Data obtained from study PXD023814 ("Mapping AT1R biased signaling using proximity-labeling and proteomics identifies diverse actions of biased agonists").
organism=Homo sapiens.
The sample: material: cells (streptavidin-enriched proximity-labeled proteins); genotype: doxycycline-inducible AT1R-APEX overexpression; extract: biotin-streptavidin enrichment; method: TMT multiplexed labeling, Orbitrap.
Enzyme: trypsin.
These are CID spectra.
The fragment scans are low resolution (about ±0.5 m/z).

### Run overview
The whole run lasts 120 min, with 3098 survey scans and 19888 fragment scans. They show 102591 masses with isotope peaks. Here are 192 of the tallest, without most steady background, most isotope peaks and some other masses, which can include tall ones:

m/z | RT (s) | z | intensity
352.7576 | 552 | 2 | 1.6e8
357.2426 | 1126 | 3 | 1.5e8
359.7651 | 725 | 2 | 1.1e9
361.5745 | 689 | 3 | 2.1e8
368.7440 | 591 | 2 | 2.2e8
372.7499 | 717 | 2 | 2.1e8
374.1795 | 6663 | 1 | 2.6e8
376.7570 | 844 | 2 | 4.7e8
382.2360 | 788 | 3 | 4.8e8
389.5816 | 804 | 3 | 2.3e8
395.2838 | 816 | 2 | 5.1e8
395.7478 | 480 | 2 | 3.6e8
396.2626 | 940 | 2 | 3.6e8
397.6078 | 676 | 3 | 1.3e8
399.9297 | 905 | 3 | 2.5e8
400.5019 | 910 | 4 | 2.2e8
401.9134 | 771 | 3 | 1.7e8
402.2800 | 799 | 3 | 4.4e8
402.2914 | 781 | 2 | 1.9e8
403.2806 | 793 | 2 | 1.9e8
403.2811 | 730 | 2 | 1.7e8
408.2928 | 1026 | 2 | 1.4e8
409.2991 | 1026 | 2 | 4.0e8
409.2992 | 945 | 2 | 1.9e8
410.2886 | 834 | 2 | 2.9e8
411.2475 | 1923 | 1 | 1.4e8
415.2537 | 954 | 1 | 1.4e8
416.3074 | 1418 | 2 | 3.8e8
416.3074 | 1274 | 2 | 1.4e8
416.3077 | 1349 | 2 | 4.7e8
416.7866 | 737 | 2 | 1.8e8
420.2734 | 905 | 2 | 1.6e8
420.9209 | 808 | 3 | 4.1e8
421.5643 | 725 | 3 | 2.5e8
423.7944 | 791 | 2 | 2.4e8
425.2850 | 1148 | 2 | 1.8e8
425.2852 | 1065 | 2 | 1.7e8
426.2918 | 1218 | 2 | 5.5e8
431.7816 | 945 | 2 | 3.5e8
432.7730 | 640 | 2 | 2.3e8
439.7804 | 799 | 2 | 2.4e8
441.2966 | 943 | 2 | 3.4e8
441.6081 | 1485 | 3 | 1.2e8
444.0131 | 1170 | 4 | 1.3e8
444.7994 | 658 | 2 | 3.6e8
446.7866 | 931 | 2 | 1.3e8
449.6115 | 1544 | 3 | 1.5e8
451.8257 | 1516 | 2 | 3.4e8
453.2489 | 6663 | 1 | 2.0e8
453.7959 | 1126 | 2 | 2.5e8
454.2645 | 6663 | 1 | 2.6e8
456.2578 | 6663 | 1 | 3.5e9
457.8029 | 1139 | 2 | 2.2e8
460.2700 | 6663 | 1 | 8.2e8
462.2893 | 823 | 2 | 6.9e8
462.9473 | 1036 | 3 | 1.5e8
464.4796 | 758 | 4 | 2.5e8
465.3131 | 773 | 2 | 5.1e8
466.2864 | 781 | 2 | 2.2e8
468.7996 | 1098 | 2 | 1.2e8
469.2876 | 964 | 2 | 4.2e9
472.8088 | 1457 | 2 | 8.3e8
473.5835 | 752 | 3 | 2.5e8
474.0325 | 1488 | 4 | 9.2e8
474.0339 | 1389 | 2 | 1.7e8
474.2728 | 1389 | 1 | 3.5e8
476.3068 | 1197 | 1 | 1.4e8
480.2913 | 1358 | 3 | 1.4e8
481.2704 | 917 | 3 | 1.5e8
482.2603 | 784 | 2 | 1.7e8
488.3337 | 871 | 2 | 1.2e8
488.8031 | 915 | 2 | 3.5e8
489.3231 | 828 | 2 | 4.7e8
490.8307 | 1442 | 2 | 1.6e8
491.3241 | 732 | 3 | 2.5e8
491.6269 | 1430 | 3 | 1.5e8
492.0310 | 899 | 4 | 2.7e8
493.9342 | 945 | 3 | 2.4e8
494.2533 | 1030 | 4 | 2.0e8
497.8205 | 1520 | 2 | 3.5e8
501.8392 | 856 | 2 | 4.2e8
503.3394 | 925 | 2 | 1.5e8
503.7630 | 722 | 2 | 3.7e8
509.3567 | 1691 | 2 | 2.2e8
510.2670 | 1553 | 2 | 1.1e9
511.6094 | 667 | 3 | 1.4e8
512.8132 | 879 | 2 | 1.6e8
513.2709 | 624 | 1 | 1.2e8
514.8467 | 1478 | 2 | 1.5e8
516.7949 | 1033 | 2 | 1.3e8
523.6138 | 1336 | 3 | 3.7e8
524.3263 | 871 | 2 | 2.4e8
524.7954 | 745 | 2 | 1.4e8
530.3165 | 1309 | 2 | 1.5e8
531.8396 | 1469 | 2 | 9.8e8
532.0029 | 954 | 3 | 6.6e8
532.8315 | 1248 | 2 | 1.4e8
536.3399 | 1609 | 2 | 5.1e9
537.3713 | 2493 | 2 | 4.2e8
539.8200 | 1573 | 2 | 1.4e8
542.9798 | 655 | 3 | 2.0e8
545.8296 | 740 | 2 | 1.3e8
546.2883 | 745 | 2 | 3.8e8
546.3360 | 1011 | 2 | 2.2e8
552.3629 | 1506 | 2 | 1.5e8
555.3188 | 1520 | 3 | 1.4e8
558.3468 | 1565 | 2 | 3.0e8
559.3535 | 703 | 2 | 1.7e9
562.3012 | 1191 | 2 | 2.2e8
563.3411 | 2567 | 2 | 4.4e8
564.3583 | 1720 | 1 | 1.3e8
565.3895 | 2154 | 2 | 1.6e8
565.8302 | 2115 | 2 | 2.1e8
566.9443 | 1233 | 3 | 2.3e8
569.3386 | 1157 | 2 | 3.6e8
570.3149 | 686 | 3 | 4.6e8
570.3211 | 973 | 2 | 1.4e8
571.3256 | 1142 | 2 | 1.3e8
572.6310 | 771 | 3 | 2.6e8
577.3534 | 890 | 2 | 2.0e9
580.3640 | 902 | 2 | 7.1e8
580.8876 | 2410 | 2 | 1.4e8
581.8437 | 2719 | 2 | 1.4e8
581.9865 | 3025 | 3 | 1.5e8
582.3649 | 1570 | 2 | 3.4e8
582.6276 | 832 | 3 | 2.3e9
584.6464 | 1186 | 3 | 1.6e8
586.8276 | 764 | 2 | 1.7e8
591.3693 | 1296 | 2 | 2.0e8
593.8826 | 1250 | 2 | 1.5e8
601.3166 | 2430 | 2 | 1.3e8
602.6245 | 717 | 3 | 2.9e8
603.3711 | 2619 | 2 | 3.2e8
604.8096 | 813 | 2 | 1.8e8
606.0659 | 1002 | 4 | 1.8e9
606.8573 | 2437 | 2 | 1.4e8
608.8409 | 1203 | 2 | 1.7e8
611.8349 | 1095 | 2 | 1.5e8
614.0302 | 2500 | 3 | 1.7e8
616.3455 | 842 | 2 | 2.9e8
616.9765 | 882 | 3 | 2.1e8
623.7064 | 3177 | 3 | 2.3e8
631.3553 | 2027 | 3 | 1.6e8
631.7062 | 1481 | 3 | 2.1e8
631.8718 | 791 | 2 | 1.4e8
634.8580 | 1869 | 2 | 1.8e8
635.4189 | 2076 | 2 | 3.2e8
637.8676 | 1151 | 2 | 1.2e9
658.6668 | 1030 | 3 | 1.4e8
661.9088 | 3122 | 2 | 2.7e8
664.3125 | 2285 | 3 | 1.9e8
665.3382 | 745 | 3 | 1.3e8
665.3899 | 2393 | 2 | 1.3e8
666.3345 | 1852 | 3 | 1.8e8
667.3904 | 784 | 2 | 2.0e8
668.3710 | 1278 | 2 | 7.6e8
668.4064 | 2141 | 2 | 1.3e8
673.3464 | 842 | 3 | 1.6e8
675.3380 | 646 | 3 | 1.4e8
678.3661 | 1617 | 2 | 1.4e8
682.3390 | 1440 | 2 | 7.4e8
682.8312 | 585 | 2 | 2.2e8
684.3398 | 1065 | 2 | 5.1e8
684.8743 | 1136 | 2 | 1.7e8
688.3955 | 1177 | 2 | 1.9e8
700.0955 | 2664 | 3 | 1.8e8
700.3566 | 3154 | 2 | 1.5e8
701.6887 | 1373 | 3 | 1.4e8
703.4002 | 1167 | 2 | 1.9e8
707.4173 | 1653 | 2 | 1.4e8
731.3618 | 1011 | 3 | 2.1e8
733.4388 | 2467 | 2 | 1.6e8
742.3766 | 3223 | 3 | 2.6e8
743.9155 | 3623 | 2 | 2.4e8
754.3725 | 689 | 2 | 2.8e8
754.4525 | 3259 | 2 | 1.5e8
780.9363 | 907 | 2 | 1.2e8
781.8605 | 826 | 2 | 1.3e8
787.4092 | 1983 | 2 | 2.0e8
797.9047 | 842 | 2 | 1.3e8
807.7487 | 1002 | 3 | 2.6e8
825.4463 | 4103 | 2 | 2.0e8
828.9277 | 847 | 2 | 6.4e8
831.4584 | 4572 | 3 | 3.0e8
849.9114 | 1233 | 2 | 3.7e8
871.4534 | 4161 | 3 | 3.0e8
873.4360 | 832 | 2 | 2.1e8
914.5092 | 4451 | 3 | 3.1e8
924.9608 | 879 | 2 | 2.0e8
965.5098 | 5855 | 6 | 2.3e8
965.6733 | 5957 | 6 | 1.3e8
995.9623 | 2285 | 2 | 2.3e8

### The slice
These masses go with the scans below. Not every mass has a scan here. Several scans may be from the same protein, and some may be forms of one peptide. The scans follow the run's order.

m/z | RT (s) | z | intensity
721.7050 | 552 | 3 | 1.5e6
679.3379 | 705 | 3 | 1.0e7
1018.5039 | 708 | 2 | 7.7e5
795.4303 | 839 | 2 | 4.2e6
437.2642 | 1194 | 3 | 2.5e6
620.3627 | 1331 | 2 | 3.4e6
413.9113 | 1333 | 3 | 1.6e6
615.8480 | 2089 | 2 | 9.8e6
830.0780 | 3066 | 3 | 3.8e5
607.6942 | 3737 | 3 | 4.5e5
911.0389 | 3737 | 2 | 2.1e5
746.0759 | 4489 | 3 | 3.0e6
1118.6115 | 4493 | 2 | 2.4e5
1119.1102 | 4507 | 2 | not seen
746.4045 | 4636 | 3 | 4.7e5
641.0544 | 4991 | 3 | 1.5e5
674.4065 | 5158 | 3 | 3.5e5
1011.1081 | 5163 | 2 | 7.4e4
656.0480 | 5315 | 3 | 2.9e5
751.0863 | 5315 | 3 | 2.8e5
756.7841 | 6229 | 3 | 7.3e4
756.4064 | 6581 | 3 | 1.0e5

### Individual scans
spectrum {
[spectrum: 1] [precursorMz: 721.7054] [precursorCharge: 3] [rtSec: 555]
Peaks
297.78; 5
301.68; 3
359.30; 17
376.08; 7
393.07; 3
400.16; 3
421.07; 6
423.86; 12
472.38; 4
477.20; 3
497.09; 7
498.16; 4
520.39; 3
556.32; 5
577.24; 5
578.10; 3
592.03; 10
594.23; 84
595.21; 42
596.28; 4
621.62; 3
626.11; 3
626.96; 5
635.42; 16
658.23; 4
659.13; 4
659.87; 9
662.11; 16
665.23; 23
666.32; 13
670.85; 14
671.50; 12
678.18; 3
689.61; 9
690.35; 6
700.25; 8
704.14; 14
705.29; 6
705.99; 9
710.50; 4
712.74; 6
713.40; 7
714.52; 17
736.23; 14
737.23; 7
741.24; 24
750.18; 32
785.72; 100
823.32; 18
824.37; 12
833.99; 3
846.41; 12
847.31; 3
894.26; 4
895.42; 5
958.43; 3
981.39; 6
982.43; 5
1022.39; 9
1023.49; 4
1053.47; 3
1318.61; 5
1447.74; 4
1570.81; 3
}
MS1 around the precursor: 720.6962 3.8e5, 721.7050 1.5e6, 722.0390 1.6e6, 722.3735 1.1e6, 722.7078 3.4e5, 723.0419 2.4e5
Sequences that fit:
1. [TMT6plex]-RSEDEPPAASASAAPPPQR [99%]
From: PRKC apoptosis WT1 regulator protein (PAWR, Q96IZ0)
Assigned peaks:
| m/z | ion |
|---|---|
| 297.78 | y5^2 |
| 301.68 | b3^2 |
| 359.30 | b4^2 |
| 400.16 | y3 |
| 423.86 | b5^2 |
| 472.38 | b6^2 |
| 497.09 | y4 |
| 556.32 | b8^2 |
| 577.24 | y5-17 |
| 592.03 | b9^2 |
| 594.23 | y5 |
| 595.21 | y5 isotope |
| 635.42 | b10^2 |
| 662.11 | b11-18^2 or b11-17^2 |
| 665.23 | y6 |
| 670.85 | b11^2 |
| 700.25 | b4-17 |
| 714.52 | b12^2 |
| 736.23 | y7 |
| 737.23 | y7 isotope |
| 741.24 | b13-17^2 or b13-18^2 |
| 750.18 | b13^2 |
| 785.72 | b14^2 |
| 823.32 | y8 |
| 833.99 | b15^2 |
| 846.41 | b5 |
| 847.31 | b5 isotope |
| 894.26 | y9 |
| 981.39 | y10 |
| 1022.39 | b7-18 |

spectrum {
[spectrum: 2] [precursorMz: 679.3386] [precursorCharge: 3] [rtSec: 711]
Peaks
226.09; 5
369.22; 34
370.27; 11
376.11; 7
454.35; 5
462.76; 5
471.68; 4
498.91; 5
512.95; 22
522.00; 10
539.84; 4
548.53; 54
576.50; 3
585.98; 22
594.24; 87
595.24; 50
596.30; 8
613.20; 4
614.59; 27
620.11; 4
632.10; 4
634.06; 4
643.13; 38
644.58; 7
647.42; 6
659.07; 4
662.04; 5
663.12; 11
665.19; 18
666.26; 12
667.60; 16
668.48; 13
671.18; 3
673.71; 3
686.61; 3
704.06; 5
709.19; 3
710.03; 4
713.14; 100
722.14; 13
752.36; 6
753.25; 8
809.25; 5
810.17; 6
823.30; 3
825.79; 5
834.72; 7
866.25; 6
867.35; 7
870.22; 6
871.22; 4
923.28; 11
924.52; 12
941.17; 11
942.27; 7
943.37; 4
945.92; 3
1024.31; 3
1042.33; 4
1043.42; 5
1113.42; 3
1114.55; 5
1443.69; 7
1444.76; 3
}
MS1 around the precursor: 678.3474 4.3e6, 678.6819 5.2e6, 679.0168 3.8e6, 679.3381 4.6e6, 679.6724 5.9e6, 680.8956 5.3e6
Sequences that fit:
1. [TMT6plex]-GPGAGGDEATAGGGSAPQPPR [99%]
From: Insulin receptor substrate 2 (IRS2, Q9Y4H2)
Assigned peaks:
| m/z | ion |
|---|---|
| 369.22 | y3 |
| 370.27 | y3 isotope |
| 522.00 | b10^2 |
| 548.53 | y12^2 |
| 585.98 | b12^2 |
| 594.24 | y5 |
| 614.59 | b13^2 |
| 643.13 | b14^2 |
| 665.19 | y6 |
| 713.14 | b16-18^2 or a7 |
| 722.14 | b16^2 |
| 752.36 | y7 |
| 809.25 | y8 |
| 866.25 | y9 |
| 870.22 | b8 |
| 871.22 | b8 isotope |
| 923.28 | y10 |
| 941.17 | b9 |
| 942.27 | b9 isotope |
| 1024.31 | b10-18 |
| 1042.33 | b10 |
| 1113.42 | b11 |

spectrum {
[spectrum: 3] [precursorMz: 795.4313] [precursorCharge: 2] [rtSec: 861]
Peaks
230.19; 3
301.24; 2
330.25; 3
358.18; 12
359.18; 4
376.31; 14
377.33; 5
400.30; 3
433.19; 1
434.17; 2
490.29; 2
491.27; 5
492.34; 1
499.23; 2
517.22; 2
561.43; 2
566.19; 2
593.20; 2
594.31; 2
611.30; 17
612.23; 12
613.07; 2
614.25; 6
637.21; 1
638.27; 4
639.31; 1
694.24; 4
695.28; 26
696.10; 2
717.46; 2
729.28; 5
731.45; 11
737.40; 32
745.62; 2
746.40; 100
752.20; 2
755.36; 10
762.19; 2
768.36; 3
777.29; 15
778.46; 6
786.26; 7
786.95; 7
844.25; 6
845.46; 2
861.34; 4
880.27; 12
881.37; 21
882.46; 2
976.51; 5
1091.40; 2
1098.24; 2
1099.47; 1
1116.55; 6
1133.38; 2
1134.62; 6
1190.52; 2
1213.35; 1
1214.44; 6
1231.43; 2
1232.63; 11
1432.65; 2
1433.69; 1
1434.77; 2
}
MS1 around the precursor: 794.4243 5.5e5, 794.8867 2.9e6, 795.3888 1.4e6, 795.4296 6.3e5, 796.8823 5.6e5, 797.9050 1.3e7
Sequences that fit:
1. [TMT6plex]-AVVDDDANNAK[TMT6plex] [99%]
From: CD81 antigen (CD81, P60033)
Assigned peaks:
| m/z | ion |
|---|---|
| 301.24 | b1 |
| 358.18 | y1-18 |
| 376.31 | y1 |
| 377.33 | y1 isotope |
| 400.30 | b2 |
| 614.25 | b4 |
| 746.40 | y5 |
| 786.26 | prec-18^2 |
| 861.34 | y6 |
| 976.51 | y7 |
| 1091.40 | y8 |
| 1190.52 | y9 |
| 1214.44 | b10 |

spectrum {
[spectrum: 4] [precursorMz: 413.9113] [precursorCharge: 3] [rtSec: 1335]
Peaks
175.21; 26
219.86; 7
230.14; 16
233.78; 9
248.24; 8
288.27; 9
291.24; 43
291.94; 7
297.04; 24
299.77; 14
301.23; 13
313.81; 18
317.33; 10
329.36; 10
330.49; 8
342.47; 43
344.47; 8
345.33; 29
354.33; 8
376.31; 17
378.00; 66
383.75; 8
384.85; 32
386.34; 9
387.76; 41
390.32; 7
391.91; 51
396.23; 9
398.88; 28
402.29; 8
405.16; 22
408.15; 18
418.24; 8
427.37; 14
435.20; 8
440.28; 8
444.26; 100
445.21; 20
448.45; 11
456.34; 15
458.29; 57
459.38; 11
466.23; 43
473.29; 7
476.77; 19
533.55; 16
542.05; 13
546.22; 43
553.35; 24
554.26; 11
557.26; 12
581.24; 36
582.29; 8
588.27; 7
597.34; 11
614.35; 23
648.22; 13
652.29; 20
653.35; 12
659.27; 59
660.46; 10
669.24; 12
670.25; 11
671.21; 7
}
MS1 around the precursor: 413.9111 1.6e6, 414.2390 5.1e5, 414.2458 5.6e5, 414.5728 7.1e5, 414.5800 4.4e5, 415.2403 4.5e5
Sequences that fit:
1. [TMT6plex]-VHC[Carbamidomethyl]GVLGLR [99%]
From: Adenylate cyclase type 6 (ADCY6, O43306) (or a close relative)
Assigned peaks:
| m/z | ion |
|---|---|
| 175.21 | y1 |
| 233.78 | b2^2 |
| 288.27 | y2 |
| 301.23 | a1 |
| 313.81 | b3^2 |
| 329.36 | b1 |
| 342.47 | b4^2 |
| 345.33 | y3 |
| 387.76 | y7^2 |
| 391.91 | b5^2 |
| 408.15 | prec-18^3 |
| 448.45 | b6^2 |
| 456.34 | y8^2 |
| 458.29 | y4 |
| 459.38 | y4 isotope |
| 466.23 | b2 |
| 476.77 | b7^2 |
| 533.55 | b8^2 |
| 557.26 | y5 |
| 614.35 | y6 |

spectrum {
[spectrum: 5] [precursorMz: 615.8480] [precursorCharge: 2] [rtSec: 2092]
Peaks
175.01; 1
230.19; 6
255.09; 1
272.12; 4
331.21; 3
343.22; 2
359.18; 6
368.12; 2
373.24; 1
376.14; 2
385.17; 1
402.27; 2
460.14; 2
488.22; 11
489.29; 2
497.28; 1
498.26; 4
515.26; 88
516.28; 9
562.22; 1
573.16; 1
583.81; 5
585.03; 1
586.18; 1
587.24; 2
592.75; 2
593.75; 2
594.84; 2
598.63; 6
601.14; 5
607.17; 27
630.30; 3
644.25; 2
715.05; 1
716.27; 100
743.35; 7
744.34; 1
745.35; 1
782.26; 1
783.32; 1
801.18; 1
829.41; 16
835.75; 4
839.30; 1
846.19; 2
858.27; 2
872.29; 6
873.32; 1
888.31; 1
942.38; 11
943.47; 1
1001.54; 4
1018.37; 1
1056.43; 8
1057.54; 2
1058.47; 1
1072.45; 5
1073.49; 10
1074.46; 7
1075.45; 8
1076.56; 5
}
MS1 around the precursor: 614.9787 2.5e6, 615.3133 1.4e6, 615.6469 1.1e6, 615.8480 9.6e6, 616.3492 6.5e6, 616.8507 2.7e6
Sequences that fit:
1. [TMT6plex]-EEIDLLNR [99%]
From: PRKC apoptosis WT1 regulator protein (PAWR, Q96IZ0)
Assigned peaks:
| m/z | ion |
|---|---|
| 272.12 | y2-17 |
| 331.21 | a1 |
| 359.18 | b1 |
| 488.22 | b2 |
| 489.29 | b2 isotope |
| 498.26 | y4-17 |
| 515.26 | y4 |
| 516.28 | y4 isotope |
| 601.14 | b3 |
| 630.30 | y5 |
| 716.27 | b4 |
| 743.35 | y6 |
| 744.34 | y6 isotope |
| 829.41 | b5 |
| 872.29 | y7 |
| 873.32 | y7 isotope |
| 942.38 | b6 |
| 943.47 | b6 isotope |
| 1056.43 | b7 |
| 1057.54 | b7 isotope |

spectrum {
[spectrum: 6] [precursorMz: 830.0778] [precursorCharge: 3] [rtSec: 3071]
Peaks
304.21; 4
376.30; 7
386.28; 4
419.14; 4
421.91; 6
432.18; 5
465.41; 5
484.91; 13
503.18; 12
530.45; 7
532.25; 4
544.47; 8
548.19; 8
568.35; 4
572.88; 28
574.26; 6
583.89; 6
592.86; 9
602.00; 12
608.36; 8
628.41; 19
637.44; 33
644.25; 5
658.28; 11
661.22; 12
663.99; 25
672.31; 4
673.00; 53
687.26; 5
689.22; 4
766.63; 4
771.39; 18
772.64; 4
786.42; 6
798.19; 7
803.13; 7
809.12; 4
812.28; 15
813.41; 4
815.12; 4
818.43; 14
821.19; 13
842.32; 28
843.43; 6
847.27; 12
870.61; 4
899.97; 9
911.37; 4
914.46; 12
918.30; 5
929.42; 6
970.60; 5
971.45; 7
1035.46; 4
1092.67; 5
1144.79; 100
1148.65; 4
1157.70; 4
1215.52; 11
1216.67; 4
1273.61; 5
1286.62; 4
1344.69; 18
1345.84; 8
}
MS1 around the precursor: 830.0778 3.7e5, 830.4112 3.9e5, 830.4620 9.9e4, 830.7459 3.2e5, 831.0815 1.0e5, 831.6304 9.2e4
Sequences that fit:
1. [TMT6plex]-TAGAQLASGTDAAPEAWLEDER [99%]
From: Uncharacterized protein C1orf226 (C1orf226, A1L170)
Assigned peaks:
| m/z | ion |
|---|---|
| 304.21 | y2 |
| 419.14 | y3 |
| 548.19 | y4 |
| 572.88 | y9^2 |
| 592.86 | b11-18^2 |
| 602.00 | b11^2 |
| 608.36 | y10^2 |
| 628.41 | b12-18^2 |
| 637.44 | b12^2 |
| 658.28 | b5 |
| 661.22 | y5 |
| 663.99 | b13-18^2 |
| 673.00 | b13^2 |
| 771.39 | b6 |
| 812.28 | b16-18^2 |
| 821.19 | b16^2 |
| 842.32 | b7 |
| 843.43 | b7 isotope |
| 847.27 | y6 |
| 911.37 | b8-18 |
| 914.46 | b17^2 |
| 918.30 | y7 |
| 929.42 | b8 |
| 1157.70 | b21^2 |
| 1215.52 | y10 |
| 1216.67 | y10 isotope |
| 1273.61 | b12 |
| 1286.62 | y11 |
| 1344.69 | b13 |
| 1345.84 | b13 isotope |

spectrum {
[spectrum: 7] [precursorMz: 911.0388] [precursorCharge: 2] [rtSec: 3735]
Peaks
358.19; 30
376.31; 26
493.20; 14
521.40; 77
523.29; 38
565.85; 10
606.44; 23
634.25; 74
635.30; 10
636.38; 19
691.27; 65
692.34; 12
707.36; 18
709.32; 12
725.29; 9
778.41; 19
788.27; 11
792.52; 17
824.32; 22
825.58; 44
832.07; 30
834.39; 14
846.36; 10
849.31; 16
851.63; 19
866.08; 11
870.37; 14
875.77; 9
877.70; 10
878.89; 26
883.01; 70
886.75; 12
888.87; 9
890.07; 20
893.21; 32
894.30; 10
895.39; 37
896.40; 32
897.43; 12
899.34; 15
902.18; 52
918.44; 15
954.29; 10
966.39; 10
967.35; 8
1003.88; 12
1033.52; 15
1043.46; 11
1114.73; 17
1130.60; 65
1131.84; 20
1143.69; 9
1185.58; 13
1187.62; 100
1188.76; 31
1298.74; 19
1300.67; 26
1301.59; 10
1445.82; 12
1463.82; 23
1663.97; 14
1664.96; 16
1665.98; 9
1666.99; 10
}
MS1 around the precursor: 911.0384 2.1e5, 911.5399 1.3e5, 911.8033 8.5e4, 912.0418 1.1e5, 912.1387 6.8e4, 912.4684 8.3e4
Sequences that fit:
1. [TMT6plex]-QYIGPPSAAAIFK[TMT6plex] [99%]
From: Pachytene checkpoint protein 2 homolog (TRIP13, Q15645)
Assigned peaks:
| m/z | ion |
|---|---|
| 358.19 | b1 |
| 376.31 | y1 |
| 493.20 | a2 |
| 521.40 | b2 |
| 523.29 | y2 |
| 565.85 | y9^2 |
| 606.44 | a3 |
| 634.25 | b3 |
| 635.30 | b3 isotope |
| 636.38 | y3 |
| 691.27 | b4 |
| 692.34 | b4 isotope |
| 707.36 | y4 |
| 778.41 | y5 |
| 788.27 | b5 |
| 849.31 | y6 |
| 902.18 | prec-18^2 |
| 918.44 | y7-18 |
| 1033.52 | y8 |
| 1043.46 | b8 |
| 1114.73 | b9 |
| 1130.60 | y9 |
| 1185.58 | b10 |
| 1187.62 | y10 |
| 1188.76 | y10 isotope |
| 1298.74 | b11 |
| 1300.67 | y11 |
| 1301.59 | y11 isotope |
| 1445.82 | b12 |
| 1463.82 | y12 |

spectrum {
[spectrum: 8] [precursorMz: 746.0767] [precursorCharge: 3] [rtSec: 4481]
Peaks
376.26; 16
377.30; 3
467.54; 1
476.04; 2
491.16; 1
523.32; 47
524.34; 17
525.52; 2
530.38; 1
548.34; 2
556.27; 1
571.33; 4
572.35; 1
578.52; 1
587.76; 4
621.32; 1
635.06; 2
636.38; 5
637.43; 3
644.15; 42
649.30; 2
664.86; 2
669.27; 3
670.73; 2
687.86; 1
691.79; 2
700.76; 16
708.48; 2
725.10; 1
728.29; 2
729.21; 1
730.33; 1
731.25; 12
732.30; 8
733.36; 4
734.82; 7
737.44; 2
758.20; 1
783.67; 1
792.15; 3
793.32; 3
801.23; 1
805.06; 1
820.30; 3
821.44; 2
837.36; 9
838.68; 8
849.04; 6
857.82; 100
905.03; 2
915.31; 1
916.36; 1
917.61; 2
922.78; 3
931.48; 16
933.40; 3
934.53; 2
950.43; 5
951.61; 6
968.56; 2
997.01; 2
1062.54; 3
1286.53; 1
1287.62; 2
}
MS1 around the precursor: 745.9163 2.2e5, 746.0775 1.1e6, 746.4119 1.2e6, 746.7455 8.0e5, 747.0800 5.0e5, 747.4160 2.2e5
Sequences that fit:
1. [TMT6plex]-NNLC[Carbamidomethyl]PSGSNIISNLFK[TMT6plex] [99%]
From: CD81 antigen (CD81, P60033)
Assigned peaks:
| m/z | ion |
|---|---|
| 376.26 | y1 |
| 377.30 | y1 isotope |
| 523.32 | y2 |
| 524.34 | y2 isotope |
| 571.33 | b3 |
| 572.35 | b3 isotope |
| 636.38 | y3 |
| 644.15 | b10^2 |
| 700.76 | b11^2 |
| 731.25 | b4 |
| 732.30 | b4 isotope |
| 734.82 | b12-18^2 |
| 837.36 | y5 |
| 857.82 | b14^2 |
| 931.48 | b15^2 |
| 950.43 | y6 |

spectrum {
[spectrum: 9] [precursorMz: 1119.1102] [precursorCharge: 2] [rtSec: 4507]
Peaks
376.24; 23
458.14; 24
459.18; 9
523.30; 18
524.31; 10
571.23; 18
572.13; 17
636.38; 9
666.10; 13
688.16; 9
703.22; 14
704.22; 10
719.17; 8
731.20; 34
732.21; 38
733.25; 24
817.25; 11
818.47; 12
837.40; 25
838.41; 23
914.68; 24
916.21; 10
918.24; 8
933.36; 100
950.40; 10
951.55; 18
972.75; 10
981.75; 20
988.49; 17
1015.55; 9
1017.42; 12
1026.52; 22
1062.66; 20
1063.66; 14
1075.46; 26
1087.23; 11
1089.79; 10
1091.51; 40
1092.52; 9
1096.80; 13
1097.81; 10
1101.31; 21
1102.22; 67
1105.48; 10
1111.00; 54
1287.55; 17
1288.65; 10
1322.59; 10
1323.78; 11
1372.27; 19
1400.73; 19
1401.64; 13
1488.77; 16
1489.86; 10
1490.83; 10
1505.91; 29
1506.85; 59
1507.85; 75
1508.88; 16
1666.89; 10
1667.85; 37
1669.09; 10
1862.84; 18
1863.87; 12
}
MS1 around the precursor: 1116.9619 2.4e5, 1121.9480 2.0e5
Compared with scan 8, the neutral mass is about 1.00 Da heavier. Recurring here: scan 8's b3, b4, y1, y2, y3, y5 and y6.
Sequences that fit:
1. [TMT6plex]-NNLC[Carbamidomethyl]PSGSN[Deamidated]IISNLFK[TMT6plex] [85%]
2. other [15%]
From: CD81 antigen (CD81, P60033)
Assigned peaks:
| m/z | ion |
|---|---|
| 376.24 | y1 |
| 458.14 | b2 |
| 459.18 | b2 isotope |
| 523.30 | y2 |
| 571.23 | b3 |
| 636.38 | y3 |
| 703.22 | a4 |
| 731.20 | b4 |
| 837.40 | y5 |
| 950.40 | y6 |
| 1111.00 | prec-17^2 |
| 1287.55 | b10 |
| 1288.65 | b10 isotope |
| 1322.59 | y10 |
| 1323.78 | y10 isotope |
| 1400.73 | b11 |
| 1401.64 | b11 isotope |
| 1488.77 | y12-18 |
| 1489.86 | y12-18 isotope |
| 1506.85 | y12 |
| 1666.89 | y13 |

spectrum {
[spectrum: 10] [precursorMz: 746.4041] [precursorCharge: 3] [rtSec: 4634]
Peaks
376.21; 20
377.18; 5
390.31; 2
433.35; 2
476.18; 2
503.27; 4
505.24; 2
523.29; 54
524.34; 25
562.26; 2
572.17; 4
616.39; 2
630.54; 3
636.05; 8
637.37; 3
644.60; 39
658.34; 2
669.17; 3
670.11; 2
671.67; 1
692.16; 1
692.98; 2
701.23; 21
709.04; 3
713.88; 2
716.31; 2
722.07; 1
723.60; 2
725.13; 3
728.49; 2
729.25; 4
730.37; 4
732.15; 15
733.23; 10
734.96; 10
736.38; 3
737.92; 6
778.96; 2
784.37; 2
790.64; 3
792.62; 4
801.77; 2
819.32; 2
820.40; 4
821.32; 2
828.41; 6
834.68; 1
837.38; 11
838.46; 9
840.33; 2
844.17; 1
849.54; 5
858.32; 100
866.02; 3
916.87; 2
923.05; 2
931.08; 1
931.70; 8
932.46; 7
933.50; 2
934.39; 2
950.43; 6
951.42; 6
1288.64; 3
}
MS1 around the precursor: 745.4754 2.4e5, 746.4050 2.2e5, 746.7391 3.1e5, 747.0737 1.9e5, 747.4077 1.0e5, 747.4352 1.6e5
Same neutral mass as scan 9, in a different charge state, but 2 min later. A modification may sit on another residue here, which would move the fragments between the two sites. The peaks in common include that scan's y1, y2, y5 and y6.
Sequences that fit:
1. [TMT6plex]-N[Deamidated]NLC[Carbamidomethyl]PSGSNIISNLFK[TMT6plex] [50%]
2. [TMT6plex]-NN[Deamidated]LC[Carbamidomethyl]PSGSNIISNLFK[TMT6plex] [45%]
Same sequence; the site is what is uncertain.
From: CD81 antigen (CD81, P60033)
Assigned peaks (first sequence):
| m/z | ion |
|---|---|
| 376.21 | y1 |
| 377.18 | y1 isotope |
| 523.29 | y2 |
| 524.34 | y2 isotope |
| 572.17 | b3 |
| 644.60 | b10^2 |
| 701.23 | b11^2 |
| 732.15 | b4 |
| 819.32 | y5-18 |
| 820.40 | y5-17 |
| 821.32 | y5-17 isotope |
| 837.38 | y5 |
| 858.32 | b14^2 |
| 931.70 | b15^2 |
| 950.43 | y6 |

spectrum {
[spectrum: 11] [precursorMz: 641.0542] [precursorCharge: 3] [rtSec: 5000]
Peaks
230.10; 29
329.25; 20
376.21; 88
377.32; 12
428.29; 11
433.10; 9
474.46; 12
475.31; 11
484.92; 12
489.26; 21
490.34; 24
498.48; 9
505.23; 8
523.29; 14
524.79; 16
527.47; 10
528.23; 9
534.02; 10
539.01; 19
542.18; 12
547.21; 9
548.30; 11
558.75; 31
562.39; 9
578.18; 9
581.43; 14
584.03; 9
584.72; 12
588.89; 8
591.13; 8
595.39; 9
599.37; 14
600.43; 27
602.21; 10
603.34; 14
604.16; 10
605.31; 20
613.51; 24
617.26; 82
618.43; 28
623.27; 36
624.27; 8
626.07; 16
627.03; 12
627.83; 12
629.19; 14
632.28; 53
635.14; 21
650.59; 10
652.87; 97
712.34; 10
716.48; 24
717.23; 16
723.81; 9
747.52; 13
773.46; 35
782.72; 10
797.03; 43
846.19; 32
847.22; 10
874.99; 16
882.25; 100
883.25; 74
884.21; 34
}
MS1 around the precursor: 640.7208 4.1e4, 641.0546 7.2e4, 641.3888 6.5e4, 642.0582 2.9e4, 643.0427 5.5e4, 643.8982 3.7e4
Sequences that fit:
1. [TMT6plex]-VVNAVLTQIDQIK[TMT6plex], carrying a sodium ion in place of a proton (+21.982 Da) at an undetermined site [90%]
From: Pachytene checkpoint protein 2 homolog (TRIP13, Q15645)
Assigned peaks:
| m/z | ion |
|---|---|
| 329.25 | b1 |
| 376.21 | y1 |
| 377.32 | y1 isotope |
| 428.29 | b2 |
| 489.26 | y2 |
| 498.48 | y6^2 |
| 542.18 | b3 |
| 599.37 | y3-18 |
| 605.31 | y8^2 |
| 617.26 | y3 |
| 618.43 | y3 isotope |
| 635.14 | prec-18^3 |
| 652.87 | b10^2 |
| 712.34 | b5 |
| 747.52 | y11^2 |
| 773.46 | b12^2 |
| 797.03 | y12^2 |

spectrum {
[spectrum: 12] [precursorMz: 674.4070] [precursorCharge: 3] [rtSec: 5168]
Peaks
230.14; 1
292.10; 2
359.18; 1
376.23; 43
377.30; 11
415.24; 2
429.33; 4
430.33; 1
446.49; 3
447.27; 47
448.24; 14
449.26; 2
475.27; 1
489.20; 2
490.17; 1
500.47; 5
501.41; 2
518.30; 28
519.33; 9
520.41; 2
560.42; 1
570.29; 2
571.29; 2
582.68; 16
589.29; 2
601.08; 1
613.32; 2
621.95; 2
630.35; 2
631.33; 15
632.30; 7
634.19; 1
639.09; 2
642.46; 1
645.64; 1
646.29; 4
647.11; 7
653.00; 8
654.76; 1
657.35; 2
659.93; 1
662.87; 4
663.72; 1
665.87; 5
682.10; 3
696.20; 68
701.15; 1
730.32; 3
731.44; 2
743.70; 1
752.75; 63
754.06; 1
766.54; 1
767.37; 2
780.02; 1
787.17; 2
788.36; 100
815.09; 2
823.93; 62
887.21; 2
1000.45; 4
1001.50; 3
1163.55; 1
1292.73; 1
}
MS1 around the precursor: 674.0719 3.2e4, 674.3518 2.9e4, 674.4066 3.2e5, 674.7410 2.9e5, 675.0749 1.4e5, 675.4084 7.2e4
Sequences that fit:
1. [TMT6plex]-IQVTTDLYQVLAAK[TMT6plex] [99%]
From: Adenylate cyclase type 6 (ADCY6, O43306)
Assigned peaks:
| m/z | ion |
|---|---|
| 376.23 | y1 |
| 377.30 | y1 isotope |
| 447.27 | y2 |
| 448.24 | y2 isotope |
| 518.30 | y3 |
| 519.33 | y3 isotope |
| 570.29 | b3 |
| 582.68 | b8^2 |
| 631.33 | y4 |
| 632.30 | y4 isotope |
| 646.29 | b9^2 |
| 696.20 | b10^2 |
| 730.32 | y5 |
| 752.75 | b11^2 |
| 788.36 | b12^2 |
| 823.93 | b13^2 |
| 1000.45 | b7 |
| 1001.50 | b7 isotope |
| 1163.55 | b8 |

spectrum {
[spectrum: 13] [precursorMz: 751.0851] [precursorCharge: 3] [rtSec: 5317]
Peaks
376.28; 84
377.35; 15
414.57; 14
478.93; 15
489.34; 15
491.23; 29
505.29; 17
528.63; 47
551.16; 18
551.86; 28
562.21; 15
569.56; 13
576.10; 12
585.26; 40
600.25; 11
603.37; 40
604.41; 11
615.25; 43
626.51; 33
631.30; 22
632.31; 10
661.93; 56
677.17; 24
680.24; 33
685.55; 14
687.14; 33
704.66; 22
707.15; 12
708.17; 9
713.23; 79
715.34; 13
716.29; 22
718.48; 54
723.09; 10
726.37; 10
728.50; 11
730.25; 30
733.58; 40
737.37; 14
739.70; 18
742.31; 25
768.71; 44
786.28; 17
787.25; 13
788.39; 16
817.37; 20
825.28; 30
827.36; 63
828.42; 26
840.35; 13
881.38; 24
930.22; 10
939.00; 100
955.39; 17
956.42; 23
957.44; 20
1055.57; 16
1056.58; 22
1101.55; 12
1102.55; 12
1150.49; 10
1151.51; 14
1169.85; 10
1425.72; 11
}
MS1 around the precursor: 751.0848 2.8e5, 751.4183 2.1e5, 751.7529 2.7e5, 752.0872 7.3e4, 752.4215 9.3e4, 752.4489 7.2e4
Sequences that fit:
1. [TMT6plex]-ALWSVGLVIQDYDADK[TMT6plex] [99%]
From: Copine-3 (CPNE3, O75131)
Assigned peaks:
| m/z | ion |
|---|---|
| 376.28 | y1 |
| 377.35 | y1 isotope |
| 491.23 | y2 |
| 528.63 | b8^2 |
| 562.21 | y3 |
| 585.26 | b9^2 |
| 600.25 | b3 |
| 677.17 | y4 |
| 687.14 | b4 |
| 704.66 | y10^2 |
| 733.58 | y11^2 |
| 786.28 | b5 |
| 825.28 | b6-18 |
| 840.35 | y5 |
| 881.38 | b14^2 |
| 955.39 | y6 |
| 956.42 | b7 |
| 1055.57 | b8 |

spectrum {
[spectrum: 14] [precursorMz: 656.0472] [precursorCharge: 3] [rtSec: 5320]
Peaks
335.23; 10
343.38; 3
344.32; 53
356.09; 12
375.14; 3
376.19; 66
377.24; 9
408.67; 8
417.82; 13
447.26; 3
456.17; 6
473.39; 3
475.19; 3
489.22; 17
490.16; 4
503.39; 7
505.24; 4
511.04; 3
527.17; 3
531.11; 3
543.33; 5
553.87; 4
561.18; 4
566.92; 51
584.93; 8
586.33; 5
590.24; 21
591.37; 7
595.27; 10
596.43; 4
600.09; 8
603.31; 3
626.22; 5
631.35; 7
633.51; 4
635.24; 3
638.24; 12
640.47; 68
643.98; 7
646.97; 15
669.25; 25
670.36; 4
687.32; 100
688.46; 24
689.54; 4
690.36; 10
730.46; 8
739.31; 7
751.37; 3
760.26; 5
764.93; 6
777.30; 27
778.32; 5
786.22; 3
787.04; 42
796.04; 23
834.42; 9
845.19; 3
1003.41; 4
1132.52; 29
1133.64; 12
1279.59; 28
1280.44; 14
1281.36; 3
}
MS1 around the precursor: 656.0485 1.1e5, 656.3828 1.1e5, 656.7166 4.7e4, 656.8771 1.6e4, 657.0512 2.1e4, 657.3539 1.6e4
Sequences that fit:
1. [TMT6plex]-LLSFSPEEFPTLK[TMT6plex] [99%]
From: Protein PRRC2B (PRRC2B, Q5JSZ5)
Assigned peaks:
| m/z | ion |
|---|---|
| 344.32 | y4^2 |
| 376.19 | y1 |
| 377.24 | y1 isotope |
| 417.82 | y5^2 |
| 456.17 | b2 |
| 489.22 | y2 |
| 490.16 | y2 isotope |
| 543.33 | b3 |
| 566.92 | b8^2 |
| 590.24 | y3 |
| 591.37 | y3 isotope |
| 595.27 | y8^2 |
| 631.35 | b9-18^2 |
| 640.47 | b9^2 |
| 687.32 | y4 |
| 688.46 | y4 isotope |
| 690.36 | b4 |
| 730.46 | b11-18^2 |
| 739.31 | b11^2 |
| 777.30 | b5 |
| 778.32 | b5 isotope |
| 787.04 | b12-18^2 |
| 796.04 | b12^2 |
| 834.42 | y5 |
| 1003.41 | b7 |
| 1132.52 | b8 |
| 1133.64 | b8 isotope |
| 1279.59 | b9 |
| 1280.44 | b9 isotope |

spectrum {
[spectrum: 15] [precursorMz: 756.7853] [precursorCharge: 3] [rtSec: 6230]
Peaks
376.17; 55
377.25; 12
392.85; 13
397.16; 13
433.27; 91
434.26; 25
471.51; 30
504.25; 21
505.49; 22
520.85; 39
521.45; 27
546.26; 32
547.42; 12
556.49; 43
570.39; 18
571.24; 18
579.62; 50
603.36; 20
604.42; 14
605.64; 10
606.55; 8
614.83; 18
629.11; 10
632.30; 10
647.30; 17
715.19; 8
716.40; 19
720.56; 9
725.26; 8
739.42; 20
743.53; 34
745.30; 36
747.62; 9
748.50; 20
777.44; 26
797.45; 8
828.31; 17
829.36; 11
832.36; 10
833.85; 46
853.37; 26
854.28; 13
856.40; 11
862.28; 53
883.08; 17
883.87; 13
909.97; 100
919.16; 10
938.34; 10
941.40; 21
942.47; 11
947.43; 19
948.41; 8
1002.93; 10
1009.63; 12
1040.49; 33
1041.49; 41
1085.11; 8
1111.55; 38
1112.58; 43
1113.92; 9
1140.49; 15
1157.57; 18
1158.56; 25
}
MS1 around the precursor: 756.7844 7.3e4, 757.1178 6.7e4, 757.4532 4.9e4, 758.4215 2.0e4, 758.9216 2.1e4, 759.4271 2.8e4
Sequences that fit:
1. [TMT6plex]-WADLLLVAPLDANTLGK[TMT6plex] [99%]
From: Phosphopantothenoylcysteine decarboxylase (PPCDC, Q96CD2)
Assigned peaks:
| m/z | ion |
|---|---|
| 376.17 | y1 |
| 377.25 | y1 isotope |
| 433.27 | y2 |
| 434.26 | y2 isotope |
| 546.26 | y3 |
| 547.42 | y3 isotope |
| 556.49 | b8^2 |
| 579.62 | y9^2 |
| 614.83 | y10^2 |
| 647.30 | y4 |
| 745.30 | b12-18^2 |
| 777.44 | y13^2 |
| 828.31 | b5 |
| 829.36 | b5 isotope |
| 832.36 | y6 |
| 833.85 | y14^2 |
| 862.28 | b14^2 |
| 941.40 | b6 |
| 942.47 | b6 isotope |
| 947.43 | y7 |
| 948.41 | y7 isotope |
| 1040.49 | b7 |
| 1111.55 | b8 |
| 1157.57 | y9 |

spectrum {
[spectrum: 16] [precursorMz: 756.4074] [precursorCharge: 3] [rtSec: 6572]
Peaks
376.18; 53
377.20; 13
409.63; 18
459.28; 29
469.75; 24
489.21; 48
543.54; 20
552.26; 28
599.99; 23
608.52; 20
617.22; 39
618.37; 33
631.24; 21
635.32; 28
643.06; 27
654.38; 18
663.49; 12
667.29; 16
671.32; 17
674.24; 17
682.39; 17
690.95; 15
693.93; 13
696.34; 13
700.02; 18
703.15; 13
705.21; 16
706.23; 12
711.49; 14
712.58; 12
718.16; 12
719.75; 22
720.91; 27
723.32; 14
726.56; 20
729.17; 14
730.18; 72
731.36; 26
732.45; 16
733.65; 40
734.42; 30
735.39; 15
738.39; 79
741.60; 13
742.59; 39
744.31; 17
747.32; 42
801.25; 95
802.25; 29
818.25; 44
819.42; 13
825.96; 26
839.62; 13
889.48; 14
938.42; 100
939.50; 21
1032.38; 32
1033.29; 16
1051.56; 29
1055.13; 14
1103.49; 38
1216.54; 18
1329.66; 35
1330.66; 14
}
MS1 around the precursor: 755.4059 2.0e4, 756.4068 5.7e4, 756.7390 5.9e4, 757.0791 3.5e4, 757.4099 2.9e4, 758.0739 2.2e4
Sequences that fit:
1. [TMT6plex]-EC[Carbamidomethyl]EGLVDALLHALQSAVGR [99%]
From: Splicing regulator ARVCF (ARVCF, O00192)
Assigned peaks:
| m/z | ion |
|---|---|
| 469.75 | y9^2 |
| 489.21 | y5 |
| 617.22 | y6 |
| 705.21 | b4 |
| 730.18 | y7 |
| 731.36 | y7 isotope |
| 733.65 | b11^2 |
| 801.25 | y8 |
| 802.25 | y8 isotope |
| 818.25 | b5 |
| 819.42 | b5 isotope |
| 825.96 | b13^2 |
| 938.42 | y9 |
| 939.50 | y9 isotope |
| 1032.38 | b7 |
| 1033.29 | b7 isotope |
| 1051.56 | y10 |
| 1103.49 | b8 |
| 1216.54 | b9 |
| 1329.66 | b10 |
| 1330.66 | b10 isotope |

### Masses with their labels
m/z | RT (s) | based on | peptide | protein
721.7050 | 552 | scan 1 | [TMT6plex]-RSEDEPPAASASAAPPPQR | PAWR
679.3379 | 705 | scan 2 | [TMT6plex]-GPGAGGDEATAGGGSAPQPPR | IRS2
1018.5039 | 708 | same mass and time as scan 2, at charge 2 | [TMT6plex]-GPGAGGDEATAGGGSAPQPPR | IRS2
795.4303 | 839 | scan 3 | [TMT6plex]-AVVDDDANNAK[TMT6plex] | CD81
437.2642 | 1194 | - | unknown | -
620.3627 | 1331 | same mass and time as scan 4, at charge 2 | [TMT6plex]-VHC[Carbamidomethyl]GVLGLR | ADCY6 (or a close relative)
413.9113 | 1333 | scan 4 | [TMT6plex]-VHC[Carbamidomethyl]GVLGLR | ADCY6 (or a close relative)
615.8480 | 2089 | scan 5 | [TMT6plex]-EEIDLLNR | PAWR
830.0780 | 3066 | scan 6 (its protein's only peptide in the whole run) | [TMT6plex]-TAGAQLASGTDAAPEAWLEDER | C1orf226 (rests on one peptide)
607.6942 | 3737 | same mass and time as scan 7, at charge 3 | [TMT6plex]-QYIGPPSAAAIFK[TMT6plex] | TRIP13
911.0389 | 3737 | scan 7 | [TMT6plex]-QYIGPPSAAAIFK[TMT6plex] | TRIP13
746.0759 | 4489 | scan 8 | [TMT6plex]-NNLC[Carbamidomethyl]PSGSNIISNLFK[TMT6plex] | CD81
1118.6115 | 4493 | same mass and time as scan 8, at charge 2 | [TMT6plex]-NNLC[Carbamidomethyl]PSGSNIISNLFK[TMT6plex] | CD81
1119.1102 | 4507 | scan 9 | [TMT6plex]-NNLC[Carbamidomethyl]PSGSN[Deamidated]IISNLFK[TMT6plex] | CD81
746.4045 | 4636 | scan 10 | [TMT6plex]-N[Deamidated]NLC[Carbamidomethyl]PSGSNIISNLFK[TMT6plex] (site uncertain) | CD81
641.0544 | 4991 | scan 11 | [TMT6plex]-VVNAVLTQIDQIK[TMT6plex] with a sodium ion in place of a proton (+21.982 Da); the site is not settled | TRIP13
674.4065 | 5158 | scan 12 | [TMT6plex]-IQVTTDLYQVLAAK[TMT6plex] | ADCY6
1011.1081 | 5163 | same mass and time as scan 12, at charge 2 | [TMT6plex]-IQVTTDLYQVLAAK[TMT6plex] | ADCY6
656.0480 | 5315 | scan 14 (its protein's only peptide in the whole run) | [TMT6plex]-LLSFSPEEFPTLK[TMT6plex] | PRRC2B (rests on one peptide)
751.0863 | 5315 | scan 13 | [TMT6plex]-ALWSVGLVIQDYDADK[TMT6plex] | CPNE3
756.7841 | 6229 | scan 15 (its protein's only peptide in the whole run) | [TMT6plex]-WADLLLVAPLDANTLGK[TMT6plex] | PPCDC (rests on one peptide)
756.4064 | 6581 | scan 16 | [TMT6plex]-EC[Carbamidomethyl]EGLVDALLHALQSAVGR | ARVCF

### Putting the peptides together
- Scans 1 and 5: 2 peptides of PRKC apoptosis WT1 regulator protein (PAWR, Q96IZ0). These scans cover residues 107-125 and 305-312 of its 340 residues.
- Scans 3, 8, 9 and 10: 2 peptides of CD81 antigen (CD81, P60033). These scans cover residues 134-144 and 172-187 of its 236 residues.
- Scans 4 and 12: 2 peptides of Adenylate cyclase type 6 (ADCY6, O43306). These scans cover residues 480-488 and 1126-1139 of its 1168 residues. 1 of the peptides could also come from a close relative.
- Scans 7 and 11: 2 peptides of Pachytene checkpoint protein 2 homolog (TRIP13, Q15645). These scans cover residues 276-288 and 317-329 of its 432 residues.